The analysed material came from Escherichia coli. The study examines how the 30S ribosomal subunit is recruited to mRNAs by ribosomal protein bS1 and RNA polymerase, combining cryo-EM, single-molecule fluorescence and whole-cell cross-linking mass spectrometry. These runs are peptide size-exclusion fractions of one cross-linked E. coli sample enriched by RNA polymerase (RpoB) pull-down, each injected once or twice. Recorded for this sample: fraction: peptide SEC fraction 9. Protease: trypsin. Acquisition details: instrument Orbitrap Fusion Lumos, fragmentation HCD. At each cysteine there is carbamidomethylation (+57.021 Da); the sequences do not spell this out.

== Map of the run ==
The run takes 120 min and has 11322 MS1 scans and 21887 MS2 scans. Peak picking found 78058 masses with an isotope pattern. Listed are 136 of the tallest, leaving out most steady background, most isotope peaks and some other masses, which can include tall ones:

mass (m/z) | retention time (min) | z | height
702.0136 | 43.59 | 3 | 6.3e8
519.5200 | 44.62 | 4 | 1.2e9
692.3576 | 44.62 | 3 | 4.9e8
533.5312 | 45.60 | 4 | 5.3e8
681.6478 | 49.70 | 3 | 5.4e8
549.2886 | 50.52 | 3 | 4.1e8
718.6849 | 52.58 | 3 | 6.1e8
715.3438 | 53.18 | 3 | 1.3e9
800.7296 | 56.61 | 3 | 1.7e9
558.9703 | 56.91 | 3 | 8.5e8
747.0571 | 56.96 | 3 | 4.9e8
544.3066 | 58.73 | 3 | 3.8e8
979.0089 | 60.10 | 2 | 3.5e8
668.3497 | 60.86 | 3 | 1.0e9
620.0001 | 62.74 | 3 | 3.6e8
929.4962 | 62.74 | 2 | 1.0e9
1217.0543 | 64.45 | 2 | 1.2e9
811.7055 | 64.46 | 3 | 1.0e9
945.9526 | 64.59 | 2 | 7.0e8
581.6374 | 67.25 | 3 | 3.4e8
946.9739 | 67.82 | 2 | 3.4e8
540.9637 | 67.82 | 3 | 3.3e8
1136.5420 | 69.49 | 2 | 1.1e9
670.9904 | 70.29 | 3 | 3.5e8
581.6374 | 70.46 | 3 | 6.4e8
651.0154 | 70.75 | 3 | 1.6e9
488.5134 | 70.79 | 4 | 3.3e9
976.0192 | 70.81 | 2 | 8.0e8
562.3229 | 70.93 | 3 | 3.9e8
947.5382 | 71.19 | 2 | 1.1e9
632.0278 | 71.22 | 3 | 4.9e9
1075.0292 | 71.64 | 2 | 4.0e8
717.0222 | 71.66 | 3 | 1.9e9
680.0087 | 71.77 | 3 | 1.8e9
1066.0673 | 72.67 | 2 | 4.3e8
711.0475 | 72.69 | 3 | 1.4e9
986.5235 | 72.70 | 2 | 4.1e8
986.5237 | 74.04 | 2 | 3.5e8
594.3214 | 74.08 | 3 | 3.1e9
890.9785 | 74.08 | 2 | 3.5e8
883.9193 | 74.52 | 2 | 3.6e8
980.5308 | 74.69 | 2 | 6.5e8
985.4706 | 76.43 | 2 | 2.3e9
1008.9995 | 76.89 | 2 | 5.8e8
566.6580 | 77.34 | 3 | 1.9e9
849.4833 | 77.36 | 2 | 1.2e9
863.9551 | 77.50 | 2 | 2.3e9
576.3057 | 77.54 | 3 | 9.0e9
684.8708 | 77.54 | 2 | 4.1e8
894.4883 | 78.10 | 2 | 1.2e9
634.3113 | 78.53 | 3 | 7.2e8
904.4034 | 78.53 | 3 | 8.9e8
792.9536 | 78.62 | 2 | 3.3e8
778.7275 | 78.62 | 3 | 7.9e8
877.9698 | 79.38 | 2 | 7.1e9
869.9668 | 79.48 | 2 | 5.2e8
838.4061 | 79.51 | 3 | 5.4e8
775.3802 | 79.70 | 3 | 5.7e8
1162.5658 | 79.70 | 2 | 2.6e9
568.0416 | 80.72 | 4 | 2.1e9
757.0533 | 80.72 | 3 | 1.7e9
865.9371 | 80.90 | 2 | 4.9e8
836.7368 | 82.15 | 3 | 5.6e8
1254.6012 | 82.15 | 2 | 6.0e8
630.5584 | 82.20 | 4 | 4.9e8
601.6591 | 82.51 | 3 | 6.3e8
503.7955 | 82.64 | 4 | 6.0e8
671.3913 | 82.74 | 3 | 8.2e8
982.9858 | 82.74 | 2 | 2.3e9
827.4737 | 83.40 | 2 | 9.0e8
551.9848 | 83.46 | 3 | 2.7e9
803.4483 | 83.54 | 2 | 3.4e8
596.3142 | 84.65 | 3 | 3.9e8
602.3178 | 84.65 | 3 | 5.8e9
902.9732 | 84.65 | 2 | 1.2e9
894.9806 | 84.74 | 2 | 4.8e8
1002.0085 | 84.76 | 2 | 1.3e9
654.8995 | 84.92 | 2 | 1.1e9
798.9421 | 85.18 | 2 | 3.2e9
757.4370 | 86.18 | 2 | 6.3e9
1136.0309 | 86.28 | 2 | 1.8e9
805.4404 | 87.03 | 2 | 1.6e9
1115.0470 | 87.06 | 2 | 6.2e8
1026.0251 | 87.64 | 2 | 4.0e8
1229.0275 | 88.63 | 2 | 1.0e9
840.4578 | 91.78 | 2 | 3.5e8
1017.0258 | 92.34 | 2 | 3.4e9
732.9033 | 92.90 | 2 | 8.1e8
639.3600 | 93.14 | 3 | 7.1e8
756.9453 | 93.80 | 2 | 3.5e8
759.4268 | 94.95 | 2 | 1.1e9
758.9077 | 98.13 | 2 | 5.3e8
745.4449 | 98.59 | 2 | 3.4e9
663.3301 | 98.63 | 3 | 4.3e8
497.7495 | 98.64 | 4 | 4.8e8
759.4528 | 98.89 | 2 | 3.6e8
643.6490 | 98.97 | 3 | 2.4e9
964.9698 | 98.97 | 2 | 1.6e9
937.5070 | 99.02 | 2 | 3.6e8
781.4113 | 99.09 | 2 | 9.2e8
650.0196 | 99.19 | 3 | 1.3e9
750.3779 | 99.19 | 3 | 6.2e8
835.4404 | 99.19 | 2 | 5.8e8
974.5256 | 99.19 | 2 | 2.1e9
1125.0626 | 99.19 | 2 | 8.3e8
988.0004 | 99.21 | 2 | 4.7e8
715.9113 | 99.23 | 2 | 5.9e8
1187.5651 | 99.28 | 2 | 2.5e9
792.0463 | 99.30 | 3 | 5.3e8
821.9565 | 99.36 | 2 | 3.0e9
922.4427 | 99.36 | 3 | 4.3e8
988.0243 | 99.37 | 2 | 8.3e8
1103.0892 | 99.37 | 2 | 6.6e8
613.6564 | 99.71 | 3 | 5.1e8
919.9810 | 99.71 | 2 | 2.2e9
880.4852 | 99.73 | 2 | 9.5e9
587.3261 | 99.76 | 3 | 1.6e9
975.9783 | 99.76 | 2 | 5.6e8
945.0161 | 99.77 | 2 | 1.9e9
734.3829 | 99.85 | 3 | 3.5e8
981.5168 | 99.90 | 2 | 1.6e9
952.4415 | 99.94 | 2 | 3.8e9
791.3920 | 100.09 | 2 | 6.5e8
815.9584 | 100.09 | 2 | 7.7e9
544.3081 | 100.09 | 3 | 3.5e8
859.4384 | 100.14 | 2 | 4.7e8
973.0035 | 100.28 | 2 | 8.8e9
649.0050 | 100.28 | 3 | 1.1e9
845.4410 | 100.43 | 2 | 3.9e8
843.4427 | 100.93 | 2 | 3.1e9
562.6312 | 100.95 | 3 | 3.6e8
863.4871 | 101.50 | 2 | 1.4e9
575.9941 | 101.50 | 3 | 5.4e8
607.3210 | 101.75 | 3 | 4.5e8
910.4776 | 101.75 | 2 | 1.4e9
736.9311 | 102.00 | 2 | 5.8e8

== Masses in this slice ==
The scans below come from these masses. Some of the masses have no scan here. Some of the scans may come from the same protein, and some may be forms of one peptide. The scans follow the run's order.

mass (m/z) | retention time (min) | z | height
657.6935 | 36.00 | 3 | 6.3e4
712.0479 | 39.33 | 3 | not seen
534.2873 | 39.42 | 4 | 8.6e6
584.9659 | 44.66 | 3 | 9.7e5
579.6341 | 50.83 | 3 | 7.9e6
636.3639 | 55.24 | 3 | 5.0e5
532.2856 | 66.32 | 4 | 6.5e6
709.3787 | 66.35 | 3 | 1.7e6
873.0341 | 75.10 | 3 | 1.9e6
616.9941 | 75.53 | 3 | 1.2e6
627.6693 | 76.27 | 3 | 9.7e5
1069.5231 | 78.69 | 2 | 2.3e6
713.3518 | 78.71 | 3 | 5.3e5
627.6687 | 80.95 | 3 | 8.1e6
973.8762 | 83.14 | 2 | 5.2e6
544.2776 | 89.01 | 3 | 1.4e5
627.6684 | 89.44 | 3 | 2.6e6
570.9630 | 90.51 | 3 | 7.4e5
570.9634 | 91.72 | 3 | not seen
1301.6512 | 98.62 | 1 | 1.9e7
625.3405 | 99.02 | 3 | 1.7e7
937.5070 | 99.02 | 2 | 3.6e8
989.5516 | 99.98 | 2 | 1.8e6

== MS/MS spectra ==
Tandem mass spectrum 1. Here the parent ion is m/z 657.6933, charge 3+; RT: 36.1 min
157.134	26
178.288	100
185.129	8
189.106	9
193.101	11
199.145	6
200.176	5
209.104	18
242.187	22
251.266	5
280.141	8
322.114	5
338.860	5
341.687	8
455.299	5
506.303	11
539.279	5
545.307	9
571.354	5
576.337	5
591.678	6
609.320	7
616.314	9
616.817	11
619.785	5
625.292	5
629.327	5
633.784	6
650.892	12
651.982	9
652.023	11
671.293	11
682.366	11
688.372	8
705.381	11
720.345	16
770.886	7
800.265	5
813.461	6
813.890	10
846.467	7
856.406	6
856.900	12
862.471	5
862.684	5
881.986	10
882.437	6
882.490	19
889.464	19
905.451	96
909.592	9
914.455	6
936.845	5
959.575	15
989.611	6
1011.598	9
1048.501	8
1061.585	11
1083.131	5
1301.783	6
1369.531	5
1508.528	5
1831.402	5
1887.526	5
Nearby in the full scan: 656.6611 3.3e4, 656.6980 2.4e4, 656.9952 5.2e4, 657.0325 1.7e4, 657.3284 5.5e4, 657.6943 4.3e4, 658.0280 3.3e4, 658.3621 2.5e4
Candidate peptides:
1. AHAGGYNPPIVVIHGNQVK (85%)
Protein: GTPase Der (der, P0A6P6)
Labelled peaks:
| m/z | ion |
|---|---|
| 545.307 | y5 |
| 682.366 | y6 |
| 341.687 | y6²⁺ |
| 650.892 | y12²⁺ |
| 846.467 | y16²⁺ |
| 881.986 | y17²⁺ |
| 209.104 | b2 |
| 280.141 | b3 |
| 671.293 | b7 |
| 539.279 | b11²⁺ |
| 652.023 | prec-NH3³⁺ |
| 882.490 | y17²⁺ isotope |

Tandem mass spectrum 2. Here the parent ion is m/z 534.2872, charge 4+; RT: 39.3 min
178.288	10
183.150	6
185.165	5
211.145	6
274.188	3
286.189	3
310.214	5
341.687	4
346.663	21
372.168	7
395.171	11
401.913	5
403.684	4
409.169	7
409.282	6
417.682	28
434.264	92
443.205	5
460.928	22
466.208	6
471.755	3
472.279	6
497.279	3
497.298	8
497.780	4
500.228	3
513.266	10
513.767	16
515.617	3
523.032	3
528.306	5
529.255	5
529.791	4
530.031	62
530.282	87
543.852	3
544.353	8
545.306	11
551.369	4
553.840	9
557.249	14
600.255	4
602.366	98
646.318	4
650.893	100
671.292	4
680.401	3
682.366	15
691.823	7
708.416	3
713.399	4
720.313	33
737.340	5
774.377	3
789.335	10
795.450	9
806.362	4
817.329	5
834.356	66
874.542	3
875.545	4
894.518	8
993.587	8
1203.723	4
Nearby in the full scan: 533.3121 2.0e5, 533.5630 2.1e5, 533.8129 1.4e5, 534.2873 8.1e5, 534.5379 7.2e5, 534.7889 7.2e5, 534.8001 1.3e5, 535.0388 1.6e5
Relative to scan 1, the neutral mass is about 163.06 Da heavier. Shared peaks include that scan's y5, y6, y6²⁺ and y12²⁺. Shifted by that mass: scan 1's b2 to 372.168 (b3 here), b3 to 443.205 (b4 here), b7 to 834.356 (b8 here).
Candidate peptides:
1. YAHAGGYNPPIVVIHGNQVK (99%)
Protein: GTPase Der (der, P0A6P6)
Labelled peaks:
| m/z | ion |
|---|---|
| 545.306 | y5 |
| 682.366 | y6 |
| 341.687 | y6²⁺ |
| 795.450 | y7 |
| 894.518 | y8 |
| 993.587 | y9 |
| 497.298 | y9²⁺ |
| 553.840 | y10²⁺ |
| 1203.723 | y11 |
| 602.366 | y11²⁺ |
| 401.913 | y11³⁺ |
| 650.893 | y12²⁺ |
| 434.264 | y12³⁺ |
| 472.279 | y13³⁺ |
| 372.168 | b3 |
| 443.205 | b4 |
| 500.228 | b5 |
| 557.249 | b6 |
| 720.313 | b7 |
| 834.356 | b8 |
| 417.682 | b8²⁺ |
| 466.208 | b9²⁺ |
| 817.329 | b8-NH3 |
| 409.169 | b8-NH3²⁺ |
| 529.255 | a6 |
| 806.362 | a8 |
| 530.031 | prec-NH3⁴⁺ |
| 183.150 | internal-PI-CO |
| 211.145 | internal-PI |
| 310.214 | internal-PIV |
| 409.282 | internal-PIVV |
| 530.282 | prec-NH3⁴⁺ isotope |

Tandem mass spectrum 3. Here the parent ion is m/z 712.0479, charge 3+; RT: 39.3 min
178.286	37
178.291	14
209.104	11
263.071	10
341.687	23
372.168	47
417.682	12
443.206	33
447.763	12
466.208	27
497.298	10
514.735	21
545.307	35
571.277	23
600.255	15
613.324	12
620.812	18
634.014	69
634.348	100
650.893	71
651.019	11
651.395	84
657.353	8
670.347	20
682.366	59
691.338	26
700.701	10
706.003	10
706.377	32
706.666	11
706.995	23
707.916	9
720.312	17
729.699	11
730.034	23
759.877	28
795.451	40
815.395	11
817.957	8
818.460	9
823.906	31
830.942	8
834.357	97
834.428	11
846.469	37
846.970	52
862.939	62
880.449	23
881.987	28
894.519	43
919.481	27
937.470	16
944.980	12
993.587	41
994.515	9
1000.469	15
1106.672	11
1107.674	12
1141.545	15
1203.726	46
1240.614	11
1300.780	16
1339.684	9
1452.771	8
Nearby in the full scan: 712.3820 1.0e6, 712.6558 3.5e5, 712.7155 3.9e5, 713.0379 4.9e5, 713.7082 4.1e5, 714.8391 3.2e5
The same neutral mass as scan 2, at another charge and at about the same time. Recurring here: scan 2's y6, y6²⁺, y7, y8, y9, y9²⁺, y11 and y12²⁺.
Candidate peptides:
1. YAHAGGYNPPIVVIHGNQVK (99%)
Protein: GTPase Der (der, P0A6P6)
Labelled peaks:
| m/z | ion |
|---|---|
| 545.307 | y5 |
| 682.366 | y6 |
| 341.687 | y6²⁺ |
| 795.451 | y7 |
| 894.519 | y8 |
| 447.763 | y8²⁺ |
| 993.587 | y9 |
| 497.298 | y9²⁺ |
| 1106.672 | y10 |
| 1203.726 | y11 |
| 1300.780 | y12 |
| 650.893 | y12²⁺ |
| 707.916 | y13²⁺ |
| 817.957 | y15²⁺ |
| 846.469 | y16²⁺ |
| 881.987 | y17²⁺ |
| 634.014 | y18³⁺ |
| 372.168 | b3 |
| 443.206 | b4 |
| 720.312 | b7 |
| 834.357 | b8 |
| 417.682 | b8²⁺ |
| 466.208 | b9²⁺ |
| 514.735 | b10²⁺ |
| 1141.545 | b11 |
| 571.277 | b11²⁺ |
| 1240.614 | b12 |
| 620.812 | b12²⁺ |
| 1339.684 | b13 |
| 670.347 | b13²⁺ |
| 1452.771 | b14 |
| 944.980 | b18²⁺ |
| 994.515 | b19²⁺ |
| 706.377 | prec-NH3³⁺ |
| 209.104 | internal-AH |
| 634.348 | y18³⁺ isotope |
| 651.395 | y12²⁺ isotope |
| 818.460 | y15²⁺ isotope |
| 846.970 | y16²⁺ isotope |
| 1107.674 | y10 isotope |

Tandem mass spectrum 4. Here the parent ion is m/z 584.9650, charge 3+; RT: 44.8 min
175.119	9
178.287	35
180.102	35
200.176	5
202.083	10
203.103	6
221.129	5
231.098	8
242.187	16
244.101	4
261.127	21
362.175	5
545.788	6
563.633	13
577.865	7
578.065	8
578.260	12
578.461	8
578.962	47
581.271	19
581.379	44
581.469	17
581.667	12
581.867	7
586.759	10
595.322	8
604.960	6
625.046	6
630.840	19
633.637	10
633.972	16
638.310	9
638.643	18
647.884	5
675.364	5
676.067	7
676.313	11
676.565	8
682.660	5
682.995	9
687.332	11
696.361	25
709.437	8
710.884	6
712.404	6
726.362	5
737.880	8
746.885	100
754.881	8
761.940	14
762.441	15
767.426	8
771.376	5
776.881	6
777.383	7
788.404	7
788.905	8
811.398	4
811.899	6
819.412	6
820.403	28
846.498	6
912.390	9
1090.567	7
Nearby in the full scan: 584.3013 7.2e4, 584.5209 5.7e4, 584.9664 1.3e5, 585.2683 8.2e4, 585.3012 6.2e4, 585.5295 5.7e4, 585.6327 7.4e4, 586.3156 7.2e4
Candidate peptides:
1. IM(ox)TMAVEDHQPPLVR (99%)
Protein: GTPase Der (der, P0A6P6)
Labelled peaks:
| m/z | ion |
|---|---|
| 175.119 | y1 |
| 581.379 | y5 |
| 709.437 | y6 |
| 846.498 | y7 |
| 1090.567 | y9 |
| 545.788 | y9²⁺ |
| 595.322 | y10²⁺ |
| 630.840 | y11²⁺ |
| 696.361 | y12²⁺ |
| 746.885 | y13²⁺ |
| 820.403 | y14²⁺ |
| 261.127 | b2 |
| 362.175 | b3 |
| 586.759 | b10²⁺ |
| 737.880 | y13-H2O²⁺ |
| 788.404 | y14-CH4SO²⁺ |
| 811.398 | y14-H2O²⁺ |
| 563.633 | prec-CH4SO³⁺ |
| 578.962 | prec-H2O³⁺ |
| 788.905 | y14-CH4SO²⁺ isotope |
| 811.899 | y14-H2O²⁺ isotope |

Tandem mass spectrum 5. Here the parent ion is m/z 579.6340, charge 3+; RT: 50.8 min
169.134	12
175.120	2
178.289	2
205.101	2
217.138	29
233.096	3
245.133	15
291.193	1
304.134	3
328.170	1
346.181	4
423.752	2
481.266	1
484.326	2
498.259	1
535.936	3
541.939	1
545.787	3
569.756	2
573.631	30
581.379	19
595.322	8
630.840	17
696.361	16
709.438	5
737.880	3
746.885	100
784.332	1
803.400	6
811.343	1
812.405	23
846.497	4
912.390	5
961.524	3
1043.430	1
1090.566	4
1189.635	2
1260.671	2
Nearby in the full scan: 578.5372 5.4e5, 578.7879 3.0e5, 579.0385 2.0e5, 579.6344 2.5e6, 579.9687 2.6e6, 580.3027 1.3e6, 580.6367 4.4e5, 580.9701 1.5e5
Relative to scan 4, the neutral mass is about 15.99 Da lighter. The peaks in common include scan 4's y6, y7, y9, y9²⁺, y10²⁺, y11²⁺, y12²⁺ and y13²⁺. Moved by the same mass, divided by the ion's charge: scan 4's b2 to 245.133, b3 to 346.181, y14²⁺ to 812.405.
Candidate peptides:
1. IMTMAVEDHQPPLVR (99%)
Protein: GTPase Der (der, P0A6P6)
Labelled peaks:
| m/z | ion |
|---|---|
| 175.120 | y1 |
| 484.326 | y4 |
| 581.379 | y5 |
| 291.193 | y5²⁺ |
| 709.438 | y6 |
| 846.497 | y7 |
| 423.752 | y7²⁺ |
| 961.524 | y8 |
| 481.266 | y8²⁺ |
| 1090.566 | y9 |
| 545.787 | y9²⁺ |
| 1189.635 | y10 |
| 595.322 | y10²⁺ |
| 1260.671 | y11 |
| 630.840 | y11²⁺ |
| 696.361 | y12²⁺ |
| 746.885 | y13²⁺ |
| 498.259 | y13³⁺ |
| 812.405 | y14²⁺ |
| 541.939 | y14³⁺ |
| 245.133 | b2 |
| 346.181 | b3 |
| 737.880 | y13-H2O²⁺ |
| 803.400 | y14-H2O²⁺ |
| 328.170 | b3-H2O |
| 569.756 | b10-H2O²⁺ |
| 217.138 | a2 |
| 573.631 | prec-H2O³⁺ |
| 205.101 | internal-MT-CO |
| 233.096 | internal-MT |
| 304.134 | internal-TMA |

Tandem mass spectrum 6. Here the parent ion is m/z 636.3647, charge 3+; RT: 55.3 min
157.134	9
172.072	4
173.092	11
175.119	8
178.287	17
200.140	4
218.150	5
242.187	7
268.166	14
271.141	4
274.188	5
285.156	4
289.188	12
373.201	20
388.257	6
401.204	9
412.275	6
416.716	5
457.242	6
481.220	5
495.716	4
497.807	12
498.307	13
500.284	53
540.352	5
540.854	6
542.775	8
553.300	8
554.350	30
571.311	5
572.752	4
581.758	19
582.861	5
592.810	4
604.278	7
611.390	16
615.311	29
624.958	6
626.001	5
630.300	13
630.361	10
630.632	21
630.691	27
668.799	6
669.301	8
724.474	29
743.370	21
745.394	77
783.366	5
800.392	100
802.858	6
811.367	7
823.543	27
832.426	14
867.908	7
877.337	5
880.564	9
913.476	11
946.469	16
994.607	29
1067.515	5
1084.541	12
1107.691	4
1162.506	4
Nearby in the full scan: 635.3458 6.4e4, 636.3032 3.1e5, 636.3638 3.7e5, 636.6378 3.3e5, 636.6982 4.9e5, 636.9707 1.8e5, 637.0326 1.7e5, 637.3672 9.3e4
Candidate peptides:
1. GVNKVILVGNLGQDPEVR (99%)
Protein: Single-stranded DNA-binding protein (ssb, P0AGE2)
Labelled peaks:
| m/z | ion |
|---|---|
| 175.119 | y1 |
| 274.188 | y2 |
| 500.284 | y4 |
| 615.311 | y5 |
| 743.370 | y6 |
| 800.392 | y7 |
| 913.476 | y8 |
| 457.242 | y8²⁺ |
| 1084.541 | y10 |
| 542.775 | y10²⁺ |
| 271.141 | b3 |
| 498.307 | b5 |
| 611.390 | b6 |
| 724.474 | b7 |
| 823.543 | b8 |
| 412.275 | b8²⁺ |
| 880.564 | b9 |
| 994.607 | b10 |
| 497.807 | b10²⁺ |
| 1107.691 | b11 |
| 554.350 | b11²⁺ |
| 582.861 | b12²⁺ |
| 783.366 | y7-NH3 |
| 1067.515 | y10-NH3 |
| 630.361 | prec-H2O³⁺ |
| 630.691 | prec-NH3³⁺ |
| 172.072 | internal-GN |
| 285.156 | internal-GNL |
Probable co-eluting peptide: ATIDGLENM(ox)NSPEMVAAK [z=3] - b2 173.092, y2 218.150, y3 289.188, y4 388.257, b4 401.204, b6 571.311, y7 745.394, y8 832.426, y9 946.469, b11 1162.506

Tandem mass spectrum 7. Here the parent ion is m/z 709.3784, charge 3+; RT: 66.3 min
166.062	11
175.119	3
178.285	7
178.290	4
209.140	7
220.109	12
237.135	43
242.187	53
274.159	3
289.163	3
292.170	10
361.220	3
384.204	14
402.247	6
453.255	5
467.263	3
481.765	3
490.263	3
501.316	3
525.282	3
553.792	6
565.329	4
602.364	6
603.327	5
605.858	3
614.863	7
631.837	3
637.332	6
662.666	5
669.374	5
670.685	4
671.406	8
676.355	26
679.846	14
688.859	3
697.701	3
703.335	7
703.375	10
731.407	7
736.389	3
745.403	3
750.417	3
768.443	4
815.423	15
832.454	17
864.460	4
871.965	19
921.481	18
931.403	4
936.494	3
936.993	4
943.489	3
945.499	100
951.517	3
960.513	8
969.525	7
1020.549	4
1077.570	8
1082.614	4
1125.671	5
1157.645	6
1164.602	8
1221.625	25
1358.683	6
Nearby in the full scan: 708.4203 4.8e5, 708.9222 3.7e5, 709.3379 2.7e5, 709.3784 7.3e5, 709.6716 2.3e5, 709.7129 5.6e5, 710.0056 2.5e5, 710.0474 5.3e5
Candidate peptides:
1. VHFISALHGSGVGNLFESVR (99%)
Protein: GTPase Der (der, P0A6P6)
Labelled peaks:
| m/z | ion |
|---|---|
| 175.119 | y1 |
| 361.220 | y3 |
| 490.263 | y4 |
| 637.332 | y5 |
| 750.417 | y6 |
| 864.460 | y7 |
| 921.481 | y8 |
| 1020.549 | y9 |
| 1077.570 | y10 |
| 1164.602 | y11 |
| 1221.625 | y12 |
| 1358.683 | y13 |
| 679.846 | y13²⁺ |
| 736.389 | y14²⁺ |
| 815.423 | y16²⁺ |
| 871.965 | y17²⁺ |
| 945.499 | y18²⁺ |
| 676.355 | y19³⁺ |
| 237.135 | b2 |
| 384.204 | b3 |
| 768.443 | b7 |
| 453.255 | b8²⁺ |
| 481.765 | b9²⁺ |
| 525.282 | b10²⁺ |
| 553.792 | b11²⁺ |
| 603.327 | b12²⁺ |
| 631.837 | b13²⁺ |
| 688.859 | b14²⁺ |
| 745.403 | b15²⁺ |
| 936.494 | y18-H2O²⁺ |
| 936.993 | y18-NH3²⁺ |
| 209.140 | a2 |
| 703.375 | prec-H2O³⁺ |

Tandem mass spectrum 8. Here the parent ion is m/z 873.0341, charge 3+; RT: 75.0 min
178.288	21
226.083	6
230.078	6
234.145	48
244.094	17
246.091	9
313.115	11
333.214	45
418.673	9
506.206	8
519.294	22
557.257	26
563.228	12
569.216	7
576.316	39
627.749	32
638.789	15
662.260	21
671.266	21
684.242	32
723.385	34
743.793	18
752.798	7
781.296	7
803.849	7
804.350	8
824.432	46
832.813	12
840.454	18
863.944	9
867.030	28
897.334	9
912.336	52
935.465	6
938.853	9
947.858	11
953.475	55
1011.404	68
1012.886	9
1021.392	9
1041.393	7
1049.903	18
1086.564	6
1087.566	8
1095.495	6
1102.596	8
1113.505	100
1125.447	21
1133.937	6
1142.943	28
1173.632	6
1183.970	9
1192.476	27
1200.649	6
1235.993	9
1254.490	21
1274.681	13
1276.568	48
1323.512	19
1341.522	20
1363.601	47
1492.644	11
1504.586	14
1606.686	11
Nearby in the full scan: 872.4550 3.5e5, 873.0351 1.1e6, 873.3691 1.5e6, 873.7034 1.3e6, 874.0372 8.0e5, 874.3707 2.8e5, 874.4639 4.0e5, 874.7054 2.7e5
Candidate peptides:
1. NDAMHDPMVNESYCETFGWVSK (99%)
Protein: Phosphoribosylaminoimidazole-succinocarboxamide synthase (purC, P0A7D9)
Labelled peaks:
| m/z | ion |
|---|---|
| 234.145 | y2 |
| 333.214 | y3 |
| 519.294 | y4 |
| 576.316 | y5 |
| 723.385 | y6 |
| 824.432 | y7 |
| 953.475 | y8 |
| 1113.505 | y9 |
| 557.257 | y9²⁺ |
| 1276.568 | y10 |
| 638.789 | y10²⁺ |
| 1363.601 | y11 |
| 1492.644 | y12 |
| 1606.686 | y13 |
| 803.849 | y13²⁺ |
| 230.078 | b2 |
| 569.216 | b5 |
| 684.242 | b6 |
| 781.296 | b7 |
| 912.336 | b8 |
| 1011.404 | b9 |
| 506.206 | b9²⁺ |
| 1125.447 | b10 |
| 563.228 | b10²⁺ |
| 1254.490 | b11 |
| 627.749 | b11²⁺ |
| 1341.522 | b12 |
| 671.266 | b12²⁺ |
| 1504.586 | b13 |
| 752.798 | b13²⁺ |
| 832.813 | b14²⁺ |
| 897.334 | b15²⁺ |
| 947.858 | b16²⁺ |
| 1021.392 | b17²⁺ |
| 1049.903 | b18²⁺ |
| 1142.943 | b19²⁺ |
| 1192.476 | b20²⁺ |
| 1235.993 | b21²⁺ |
| 935.465 | y8-H2O |
| 1095.495 | y9-H2O |
| 1323.512 | b12-H2O |
| 662.260 | b12-H2O²⁺ |
| 743.793 | b13-H2O²⁺ |
| 938.853 | b16-H2O²⁺ |
| 1012.886 | b17-NH3²⁺ |
| 1041.393 | b18-NH3²⁺ |
| 1133.937 | b19-H2O²⁺ |
| 1183.970 | b20-NH3²⁺ |
| 867.030 | prec-H2O³⁺ |
| 226.083 | internal-NE-H2O |
| 244.094 | internal-NE |
| 804.350 | y13²⁺ isotope |

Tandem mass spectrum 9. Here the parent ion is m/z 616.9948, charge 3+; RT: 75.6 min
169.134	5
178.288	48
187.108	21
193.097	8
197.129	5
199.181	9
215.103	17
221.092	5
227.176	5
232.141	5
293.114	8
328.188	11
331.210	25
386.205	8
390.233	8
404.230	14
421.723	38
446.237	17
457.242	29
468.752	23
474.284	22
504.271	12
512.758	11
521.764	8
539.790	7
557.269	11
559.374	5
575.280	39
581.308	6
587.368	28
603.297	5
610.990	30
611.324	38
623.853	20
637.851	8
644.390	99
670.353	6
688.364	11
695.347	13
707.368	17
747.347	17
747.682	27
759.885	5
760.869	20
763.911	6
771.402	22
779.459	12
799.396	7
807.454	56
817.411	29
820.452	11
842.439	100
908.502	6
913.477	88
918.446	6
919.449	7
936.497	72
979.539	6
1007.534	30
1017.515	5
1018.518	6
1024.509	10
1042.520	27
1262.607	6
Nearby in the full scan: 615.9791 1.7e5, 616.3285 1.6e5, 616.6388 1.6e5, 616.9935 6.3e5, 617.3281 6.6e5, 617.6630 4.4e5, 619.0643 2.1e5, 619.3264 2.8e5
Candidate peptides:
1. RFGLLGYEAAT(-h2o)LEDVGR (90%)
Protein: RNA polymerase sigma factor RpoS (rpoS, P13445)
Labelled peaks:
| m/z | ion |
|---|---|
| 232.141 | y2 |
| 331.210 | y3 |
| 446.237 | y4 |
| 575.280 | y5 |
| 688.364 | y6 |
| 771.402 | y7 |
| 386.205 | y7²⁺ |
| 842.439 | y8 |
| 421.723 | y8²⁺ |
| 913.477 | y9 |
| 457.242 | y9²⁺ |
| 1042.520 | y10 |
| 521.764 | y10²⁺ |
| 603.297 | y11²⁺ |
| 1262.607 | y12 |
| 474.284 | b4 |
| 587.368 | b5 |
| 644.390 | b6 |
| 807.454 | b7 |
| 404.230 | b7²⁺ |
| 936.497 | b8 |
| 468.752 | b8²⁺ |
| 1007.534 | b9 |
| 504.271 | b9²⁺ |
| 539.790 | b10²⁺ |
| 581.308 | b11²⁺ |
| 637.851 | b12²⁺ |
| 759.885 | b14²⁺ |
| 557.269 | y5-H2O |
| 670.353 | y6-H2O |
| 1024.509 | y10-H2O |
| 512.758 | y10-H2O²⁺ |
| 559.374 | a5 |
| 779.459 | a7 |
| 908.502 | a8 |
| 979.539 | a9 |
| 610.990 | prec-H2O³⁺ |
| 611.324 | prec-NH3³⁺ |
| 169.134 | internal-T(-h2o)L-CO |
| 187.108 | internal-DV-CO |
| 193.097 | internal-GY-CO |
| 197.129 | internal-T(-h2o)L |
| 199.181 | internal-LL-CO |
| 215.103 | internal-DV |
| 221.092 | internal-GY |
| 227.176 | internal-LL |
| 293.114 | internal-YE |

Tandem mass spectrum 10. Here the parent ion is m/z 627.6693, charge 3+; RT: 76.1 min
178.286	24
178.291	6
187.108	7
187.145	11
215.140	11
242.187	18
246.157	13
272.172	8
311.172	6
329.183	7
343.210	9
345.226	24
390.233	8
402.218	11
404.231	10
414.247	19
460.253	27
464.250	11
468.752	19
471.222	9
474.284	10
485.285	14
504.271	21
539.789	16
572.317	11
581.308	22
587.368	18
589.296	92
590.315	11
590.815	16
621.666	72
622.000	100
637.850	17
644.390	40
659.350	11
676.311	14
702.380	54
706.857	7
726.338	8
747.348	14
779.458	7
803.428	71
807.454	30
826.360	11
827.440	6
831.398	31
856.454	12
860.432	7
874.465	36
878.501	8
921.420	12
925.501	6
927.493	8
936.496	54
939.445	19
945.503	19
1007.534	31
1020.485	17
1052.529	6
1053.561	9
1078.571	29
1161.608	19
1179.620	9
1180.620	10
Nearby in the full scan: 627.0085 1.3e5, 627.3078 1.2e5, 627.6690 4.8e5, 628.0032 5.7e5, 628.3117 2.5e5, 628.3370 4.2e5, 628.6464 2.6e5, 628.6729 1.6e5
Relative to scan 9, this peptide measures about 32.02 Da heavier. Shared peaks include that scan's b6, b7, b7²⁺, b8, b8²⁺, b9, b9²⁺ and b10²⁺. Moved by the same mass, divided by the ion's charge: that scan's y7 to 803.428, y7²⁺ to 402.218, y8 to 874.465, y9 to 945.503.
Candidate peptides:
1. RFGLLGYEAATLEDVGR(me) (85%)
Protein: RNA polymerase sigma factor RpoS (rpoS, P13445)
Labelled peaks:
| m/z | ion |
|---|---|
| 246.157 | y2 |
| 345.226 | y3 |
| 460.253 | y4 |
| 589.296 | y5 |
| 702.380 | y6 |
| 803.428 | y7 |
| 402.218 | y7²⁺ |
| 874.465 | y8 |
| 945.503 | y9 |
| 474.284 | b4 |
| 587.368 | b5 |
| 644.390 | b6 |
| 807.454 | b7 |
| 404.231 | b7²⁺ |
| 936.496 | b8 |
| 468.752 | b8²⁺ |
| 1007.534 | b9 |
| 504.271 | b9²⁺ |
| 1078.571 | b10 |
| 539.789 | b10²⁺ |
| 1179.620 | b11 |
| 590.315 | b11²⁺ |
| 856.454 | y8-H2O |
| 927.493 | y9-H2O |
| 464.250 | y9-H2O²⁺ |
| 1161.608 | b11-H2O |
| 581.308 | b11-H2O²⁺ |
| 637.850 | b12-H2O²⁺ |
| 779.458 | a7 |
| 621.666 | prec-H2O³⁺ |
| 622.000 | prec-NH3³⁺ |
| 187.145 | internal-TL-CO |
| 215.140 | internal-TL |
| 590.815 | b11²⁺ isotope |
| 1180.620 | b11 isotope |

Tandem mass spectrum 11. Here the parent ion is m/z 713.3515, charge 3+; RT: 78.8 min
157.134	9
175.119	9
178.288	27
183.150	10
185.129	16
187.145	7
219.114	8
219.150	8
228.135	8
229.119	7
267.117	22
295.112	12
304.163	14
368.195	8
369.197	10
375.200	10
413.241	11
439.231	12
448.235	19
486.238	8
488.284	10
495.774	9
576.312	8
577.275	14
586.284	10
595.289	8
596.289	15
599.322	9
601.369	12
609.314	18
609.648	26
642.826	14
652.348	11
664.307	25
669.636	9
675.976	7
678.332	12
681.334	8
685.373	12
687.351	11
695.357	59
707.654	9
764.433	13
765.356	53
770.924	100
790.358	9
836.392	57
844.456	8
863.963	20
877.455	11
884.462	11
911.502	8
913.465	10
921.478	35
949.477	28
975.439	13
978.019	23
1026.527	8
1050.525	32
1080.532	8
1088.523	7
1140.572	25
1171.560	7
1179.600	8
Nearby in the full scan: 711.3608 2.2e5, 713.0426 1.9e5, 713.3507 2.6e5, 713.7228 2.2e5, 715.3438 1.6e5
Candidate peptides:
1. YMPNGGAVANITLATSESWR (99%)
Protein: Single-stranded DNA-binding protein (ssb, P0AGE2)
Labelled peaks:
| m/z | ion |
|---|---|
| 175.119 | y1 |
| 448.235 | y3 |
| 577.275 | y4 |
| 664.307 | y5 |
| 765.356 | y6 |
| 836.392 | y7 |
| 949.477 | y8 |
| 1050.525 | y9 |
| 295.112 | b2 |
| 790.358 | b8 |
| 975.439 | b10 |
| 1088.523 | b11 |
| 913.465 | y18-H2O²⁺ |
| 1171.560 | b12-H2O |
| 267.117 | a2 |
| 228.135 | internal-GAV |
Probable co-eluting peptide: VRNEGLNTLNDFYLLAER [z=3] - y2 304.163, y3 375.200, y4 488.284, y5 601.369, y6 764.433, b8 884.462, y7 911.502, y8 1026.527, y9 1140.572

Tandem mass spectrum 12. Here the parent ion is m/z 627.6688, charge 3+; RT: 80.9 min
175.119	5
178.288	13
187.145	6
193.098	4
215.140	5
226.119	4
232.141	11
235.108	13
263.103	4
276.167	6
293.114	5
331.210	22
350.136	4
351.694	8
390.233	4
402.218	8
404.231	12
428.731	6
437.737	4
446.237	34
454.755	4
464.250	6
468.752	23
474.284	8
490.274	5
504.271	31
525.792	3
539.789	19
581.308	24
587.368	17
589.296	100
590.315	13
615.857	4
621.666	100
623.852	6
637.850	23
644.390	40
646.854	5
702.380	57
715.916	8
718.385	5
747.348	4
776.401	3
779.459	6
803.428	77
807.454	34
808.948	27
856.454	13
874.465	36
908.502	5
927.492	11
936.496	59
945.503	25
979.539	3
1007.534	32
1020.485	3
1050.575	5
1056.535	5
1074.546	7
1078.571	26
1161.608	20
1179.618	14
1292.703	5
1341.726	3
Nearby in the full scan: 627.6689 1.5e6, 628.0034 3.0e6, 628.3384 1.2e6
Same precursor as scan 10, but 5 min later. A modification may sit on another residue here, which would move the fragments between the two sites. Recurring here: that scan's b11, b11²⁺, y5, y6, y7, y7²⁺, y8 and y9.
Candidate peptides:
1. RFGLLGYEAATLE(me)DVGR (90%)
Protein: RNA polymerase sigma factor RpoS (rpoS, P13445)
Labelled peaks:
| m/z | ion |
|---|---|
| 175.119 | y1 |
| 232.141 | y2 |
| 331.210 | y3 |
| 446.237 | y4 |
| 589.296 | y5 |
| 702.380 | y6 |
| 351.694 | y6²⁺ |
| 803.428 | y7 |
| 402.218 | y7²⁺ |
| 874.465 | y8 |
| 437.737 | y8²⁺ |
| 945.503 | y9 |
| 1074.546 | y10 |
| 474.284 | b4 |
| 587.368 | b5 |
| 644.390 | b6 |
| 807.454 | b7 |
| 404.231 | b7²⁺ |
| 936.496 | b8 |
| 468.752 | b8²⁺ |
| 1007.534 | b9 |
| 504.271 | b9²⁺ |
| 1078.571 | b10 |
| 539.789 | b10²⁺ |
| 1179.618 | b11 |
| 590.315 | b11²⁺ |
| 1292.703 | b12 |
| 646.854 | b12²⁺ |
| 718.385 | b13²⁺ |
| 856.454 | y8-H2O |
| 428.731 | y8-H2O²⁺ |
| 927.492 | y9-H2O |
| 464.250 | y9-H2O²⁺ |
| 1056.535 | y10-H2O |
| 1161.608 | b11-H2O |
| 581.308 | b11-H2O²⁺ |
| 637.850 | b12-H2O²⁺ |
| 779.459 | a7 |
| 908.502 | a8 |
| 979.539 | a9 |
| 1050.575 | a10 |
| 621.666 | prec-H2O³⁺ |
| 187.145 | internal-TL-CO |
| 215.140 | internal-TL |
| 293.114 | internal-YE |
| 350.136 | internal-GYE |

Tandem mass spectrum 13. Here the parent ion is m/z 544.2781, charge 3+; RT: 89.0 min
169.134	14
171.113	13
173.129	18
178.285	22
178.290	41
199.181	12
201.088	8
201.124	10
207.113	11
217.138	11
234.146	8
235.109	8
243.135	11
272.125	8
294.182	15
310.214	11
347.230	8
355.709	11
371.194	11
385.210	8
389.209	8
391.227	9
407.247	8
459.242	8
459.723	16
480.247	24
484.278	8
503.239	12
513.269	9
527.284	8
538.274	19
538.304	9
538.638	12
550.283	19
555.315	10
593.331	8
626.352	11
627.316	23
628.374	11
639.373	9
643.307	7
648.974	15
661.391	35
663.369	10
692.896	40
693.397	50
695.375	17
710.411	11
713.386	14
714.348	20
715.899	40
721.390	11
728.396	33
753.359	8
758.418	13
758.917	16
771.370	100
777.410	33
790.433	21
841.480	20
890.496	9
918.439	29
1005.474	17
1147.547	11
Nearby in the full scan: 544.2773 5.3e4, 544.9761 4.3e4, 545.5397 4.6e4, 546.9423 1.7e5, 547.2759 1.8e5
Candidate peptides:
1. VAEAIAASFGSFADFK (99%)
Protein: Superoxide dismutase [Fe] (sodB, P0AGD5)
Labelled peaks:
| m/z | ion |
|---|---|
| 294.182 | y2 |
| 480.247 | y4 |
| 627.316 | y5 |
| 714.348 | y6 |
| 771.370 | y7 |
| 918.439 | y8 |
| 459.723 | y8²⁺ |
| 1005.474 | y9 |
| 503.239 | y9²⁺ |
| 1147.547 | y11 |
| 171.113 | b2 |
| 371.194 | b4 |
| 484.278 | b5 |
| 555.315 | b6 |
| 626.352 | b7 |
| 713.386 | b8 |
| 753.359 | y7-H2O |
| 695.375 | b8-H2O |
| 538.274 | prec-H2O³⁺ |
| 272.125 | internal-AEA |
| 385.210 | internal-AEAI |

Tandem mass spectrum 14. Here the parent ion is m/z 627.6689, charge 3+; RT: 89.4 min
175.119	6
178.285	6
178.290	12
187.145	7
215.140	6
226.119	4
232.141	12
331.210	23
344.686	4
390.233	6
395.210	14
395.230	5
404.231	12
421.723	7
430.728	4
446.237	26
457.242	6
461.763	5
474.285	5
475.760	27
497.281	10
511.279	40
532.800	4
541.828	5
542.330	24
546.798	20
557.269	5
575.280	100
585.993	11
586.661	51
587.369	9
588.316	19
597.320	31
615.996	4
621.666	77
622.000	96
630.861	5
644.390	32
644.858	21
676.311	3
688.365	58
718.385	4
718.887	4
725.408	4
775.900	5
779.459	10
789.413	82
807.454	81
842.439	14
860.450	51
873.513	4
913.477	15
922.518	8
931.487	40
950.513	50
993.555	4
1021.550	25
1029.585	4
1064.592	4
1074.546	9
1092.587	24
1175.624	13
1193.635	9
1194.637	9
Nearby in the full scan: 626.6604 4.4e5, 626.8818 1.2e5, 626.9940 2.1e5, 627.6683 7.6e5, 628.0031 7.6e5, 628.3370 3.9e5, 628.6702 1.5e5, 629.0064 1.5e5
Same precursor as scan 12, but 8 min later. A modification may sit on another residue here, which would move the fragments between the two sites. Shared peaks include scan 12's b7, b7²⁺, b13²⁺, y1, y2, y3, y4 and y10.
Candidate peptides:
1. RFGLLGYE(me)AATLEDVGR (90%)
Protein: RNA polymerase sigma factor RpoS (rpoS, P13445)
Labelled peaks:
| m/z | ion |
|---|---|
| 175.119 | y1 |
| 232.141 | y2 |
| 331.210 | y3 |
| 446.237 | y4 |
| 575.280 | y5 |
| 688.365 | y6 |
| 344.686 | y6²⁺ |
| 789.413 | y7 |
| 395.210 | y7²⁺ |
| 860.450 | y8 |
| 430.728 | y8²⁺ |
| 931.487 | y9 |
| 1074.546 | y10 |
| 474.285 | b4 |
| 587.369 | b5 |
| 644.390 | b6 |
| 807.454 | b7 |
| 404.231 | b7²⁺ |
| 950.513 | b8 |
| 475.760 | b8²⁺ |
| 1021.550 | b9 |
| 511.279 | b9²⁺ |
| 1092.587 | b10 |
| 546.798 | b10²⁺ |
| 1193.635 | b11 |
| 597.320 | b11²⁺ |
| 718.385 | b13²⁺ |
| 775.900 | b14²⁺ |
| 557.269 | y5-H2O |
| 842.439 | y8-H2O |
| 421.723 | y8-H2O²⁺ |
| 913.477 | y9-H2O |
| 457.242 | y9-H2O²⁺ |
| 1175.624 | b11-H2O |
| 588.316 | b11-H2O²⁺ |
| 644.858 | b12-H2O²⁺ |
| 779.459 | a7 |
| 922.518 | a8 |
| 993.555 | a9 |
| 1064.592 | a10 |
| 621.666 | prec-H2O³⁺ |
| 187.145 | internal-TL-CO |
| 215.140 | internal-TL |
| 622.000 | prec-H2O³⁺ isotope |
| 718.887 | b13²⁺ isotope |
| 1194.637 | b11 isotope |

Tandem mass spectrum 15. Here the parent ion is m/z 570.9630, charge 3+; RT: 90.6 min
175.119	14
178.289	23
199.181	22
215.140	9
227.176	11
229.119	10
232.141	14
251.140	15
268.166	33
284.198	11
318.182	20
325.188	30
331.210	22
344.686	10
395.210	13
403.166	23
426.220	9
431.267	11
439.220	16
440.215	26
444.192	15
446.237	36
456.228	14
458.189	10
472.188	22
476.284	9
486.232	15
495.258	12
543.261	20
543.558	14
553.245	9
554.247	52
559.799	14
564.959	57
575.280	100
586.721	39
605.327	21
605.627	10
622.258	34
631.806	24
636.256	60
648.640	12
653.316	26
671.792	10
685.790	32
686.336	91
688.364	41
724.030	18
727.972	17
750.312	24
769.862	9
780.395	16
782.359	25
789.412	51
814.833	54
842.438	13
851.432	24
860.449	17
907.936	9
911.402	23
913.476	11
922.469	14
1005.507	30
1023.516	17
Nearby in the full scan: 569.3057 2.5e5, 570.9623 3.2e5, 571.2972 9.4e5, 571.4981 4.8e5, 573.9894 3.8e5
Compared with scan 9, this peptide measures about 138.10 Da lighter. The peaks in common include that scan's y2, y3, y4, y5 and y6.
Candidate peptides:
1. FGLLGYEAATLEDVGR (99%)
Protein: RNA polymerase sigma factor RpoS (rpoS, P13445)
Labelled peaks:
| m/z | ion |
|---|---|
| 175.119 | y1 |
| 232.141 | y2 |
| 331.210 | y3 |
| 446.237 | y4 |
| 575.280 | y5 |
| 688.364 | y6 |
| 344.686 | y6²⁺ |
| 789.412 | y7 |
| 395.210 | y7²⁺ |
| 860.449 | y8 |
| 318.182 | b3 |
| 431.267 | b4 |
| 780.395 | b7 |
| 851.432 | b8 |
| 922.469 | b9 |
| 1023.516 | b10 |
| 842.438 | y8-H2O |
| 913.476 | y9-H2O |
| 631.806 | y12-H2O²⁺ |
| 1005.507 | b10-H2O |
| 564.959 | prec-H2O³⁺ |
| 284.198 | internal-GLL |

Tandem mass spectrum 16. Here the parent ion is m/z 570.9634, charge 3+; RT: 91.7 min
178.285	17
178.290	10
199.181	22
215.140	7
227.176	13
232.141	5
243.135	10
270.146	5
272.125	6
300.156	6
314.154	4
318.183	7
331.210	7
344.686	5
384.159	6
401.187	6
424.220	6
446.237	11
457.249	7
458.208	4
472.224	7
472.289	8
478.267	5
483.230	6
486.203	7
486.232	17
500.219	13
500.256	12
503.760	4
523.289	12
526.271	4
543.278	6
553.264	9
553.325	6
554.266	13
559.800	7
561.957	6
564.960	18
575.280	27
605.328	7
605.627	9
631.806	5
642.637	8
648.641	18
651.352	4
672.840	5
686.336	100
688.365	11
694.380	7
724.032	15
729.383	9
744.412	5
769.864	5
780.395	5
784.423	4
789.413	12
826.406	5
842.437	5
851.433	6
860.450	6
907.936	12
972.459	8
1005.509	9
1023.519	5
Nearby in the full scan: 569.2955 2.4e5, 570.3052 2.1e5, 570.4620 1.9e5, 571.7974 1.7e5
Same precursor as scan 15. The peaks in common include that scan's y2, y3, y4, y5, y6, y6²⁺, y7 and y8.
Candidate peptides:
1. FGLLGYEAATLEDVGR (99%)
Protein: RNA polymerase sigma factor RpoS (rpoS, P13445)
Labelled peaks:
| m/z | ion |
|---|---|
| 232.141 | y2 |
| 331.210 | y3 |
| 446.237 | y4 |
| 575.280 | y5 |
| 688.365 | y6 |
| 344.686 | y6²⁺ |
| 789.413 | y7 |
| 860.450 | y8 |
| 318.183 | b3 |
| 651.352 | b6 |
| 780.395 | b7 |
| 851.433 | b8 |
| 1023.519 | b10 |
| 842.437 | y8-H2O |
| 631.806 | y12-H2O²⁺ |
| 1005.509 | b10-H2O |
| 564.960 | prec-H2O³⁺ |
| 272.125 | internal-EAA |

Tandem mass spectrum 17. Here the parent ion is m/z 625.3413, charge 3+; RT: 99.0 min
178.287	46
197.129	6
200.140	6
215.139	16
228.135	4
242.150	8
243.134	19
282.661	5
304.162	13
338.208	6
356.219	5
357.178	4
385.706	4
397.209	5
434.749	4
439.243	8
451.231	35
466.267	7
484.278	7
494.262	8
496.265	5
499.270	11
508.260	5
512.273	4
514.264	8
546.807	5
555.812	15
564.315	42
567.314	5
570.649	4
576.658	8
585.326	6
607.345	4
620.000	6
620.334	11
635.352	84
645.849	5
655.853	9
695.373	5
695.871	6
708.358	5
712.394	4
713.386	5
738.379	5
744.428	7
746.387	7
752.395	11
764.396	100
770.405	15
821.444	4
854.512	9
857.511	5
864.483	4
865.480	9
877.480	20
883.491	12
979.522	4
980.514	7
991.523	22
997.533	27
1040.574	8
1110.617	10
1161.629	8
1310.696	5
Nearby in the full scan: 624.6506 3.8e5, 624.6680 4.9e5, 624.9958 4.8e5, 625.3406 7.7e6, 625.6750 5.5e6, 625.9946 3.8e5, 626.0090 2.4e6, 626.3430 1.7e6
Candidate peptides:
1. EILQTQGLNIEALFRE (99%)
Protein: RNA polymerase sigma factor RpoS (rpoS, P13445)
Labelled peaks:
| m/z | ion |
|---|---|
| 304.162 | y2 |
| 451.231 | y3 |
| 564.315 | y4 |
| 282.661 | y4²⁺ |
| 635.352 | y5 |
| 764.396 | y6 |
| 877.480 | y7 |
| 439.243 | y7²⁺ |
| 991.523 | y8 |
| 496.265 | y8²⁺ |
| 1161.629 | y10 |
| 695.871 | y12²⁺ |
| 243.134 | b2 |
| 356.219 | b3 |
| 484.278 | b4 |
| 585.326 | b5 |
| 713.386 | b6 |
| 770.405 | b7 |
| 883.491 | b8 |
| 997.533 | b9 |
| 1110.617 | b10 |
| 1310.696 | b12 |
| 746.387 | y6-H2O |
| 338.208 | b3-H2O |
| 466.267 | b4-H2O |
| 567.314 | b5-H2O |
| 695.373 | b6-H2O |
| 752.395 | b7-H2O |
| 865.480 | b8-H2O |
| 979.522 | b9-H2O |
| 980.514 | b9-NH3 |
| 215.139 | a2 |
| 200.140 | internal-LN-CO |
| 228.135 | internal-LN |
| 242.150 | internal-LQ |
| 357.178 | internal-NIE |

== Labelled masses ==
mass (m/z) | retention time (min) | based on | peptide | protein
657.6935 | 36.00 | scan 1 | AHAGGYNPPIVVIHGNQVK | der
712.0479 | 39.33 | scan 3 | YAHAGGYNPPIVVIHGNQVK | der
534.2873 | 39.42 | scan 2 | YAHAGGYNPPIVVIHGNQVK | der
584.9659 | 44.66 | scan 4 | IM(ox)TMAVEDHQPPLVR | der
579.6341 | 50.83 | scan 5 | IMTMAVEDHQPPLVR | der
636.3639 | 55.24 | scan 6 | GVNKVILVGNLGQDPEVR | ssb
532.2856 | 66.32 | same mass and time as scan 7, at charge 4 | VHFISALHGSGVGNLFESVR | der
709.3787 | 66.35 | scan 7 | VHFISALHGSGVGNLFESVR | der
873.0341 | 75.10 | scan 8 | NDAMHDPMVNESYCETFGWVSK | purC
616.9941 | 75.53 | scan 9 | RFGLLGYEAAT(-h2o)LEDVGR | rpoS
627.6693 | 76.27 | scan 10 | RFGLLGYEAATLEDVGR(me) | rpoS
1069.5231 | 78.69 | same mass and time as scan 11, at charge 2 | YMPNGGAVANITLATSESWR | ssb
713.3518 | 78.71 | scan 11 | YMPNGGAVANITLATSESWR | ssb
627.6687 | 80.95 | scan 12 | RFGLLGYEAATLE(me)DVGR | rpoS
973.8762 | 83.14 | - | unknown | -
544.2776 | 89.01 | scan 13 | VAEAIAASFGSFADFK | sodB
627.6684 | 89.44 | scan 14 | RFGLLGYE(me)AATLEDVGR | rpoS
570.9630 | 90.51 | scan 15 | FGLLGYEAATLEDVGR | rpoS
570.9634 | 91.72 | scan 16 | FGLLGYEAATLEDVGR | rpoS
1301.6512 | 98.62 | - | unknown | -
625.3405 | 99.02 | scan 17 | EILQTQGLNIEALFRE | rpoS
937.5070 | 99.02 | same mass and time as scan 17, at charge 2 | EILQTQGLNIEALFRE | rpoS
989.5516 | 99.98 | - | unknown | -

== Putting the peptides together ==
- Scans 1, 2, 3, 4, 5 and 7: 4 peptides of GTPase Der (der, P0A6P6). These scans cover residues 350-369, 387-401 and 409-428 of its 490 residues.
- Scans 6 and 11: 2 peptides of Single-stranded DNA-binding protein (ssb, P0AGE2). These scans cover residues 5-42 of its 178 residues.
- Scans 9, 10, 12, 14, 15, 16 and 17: 3 peptides of RNA polymerase sigma factor RpoS (rpoS, P13445). These scans cover residues 277-293 and 315-330 of its 330 residues.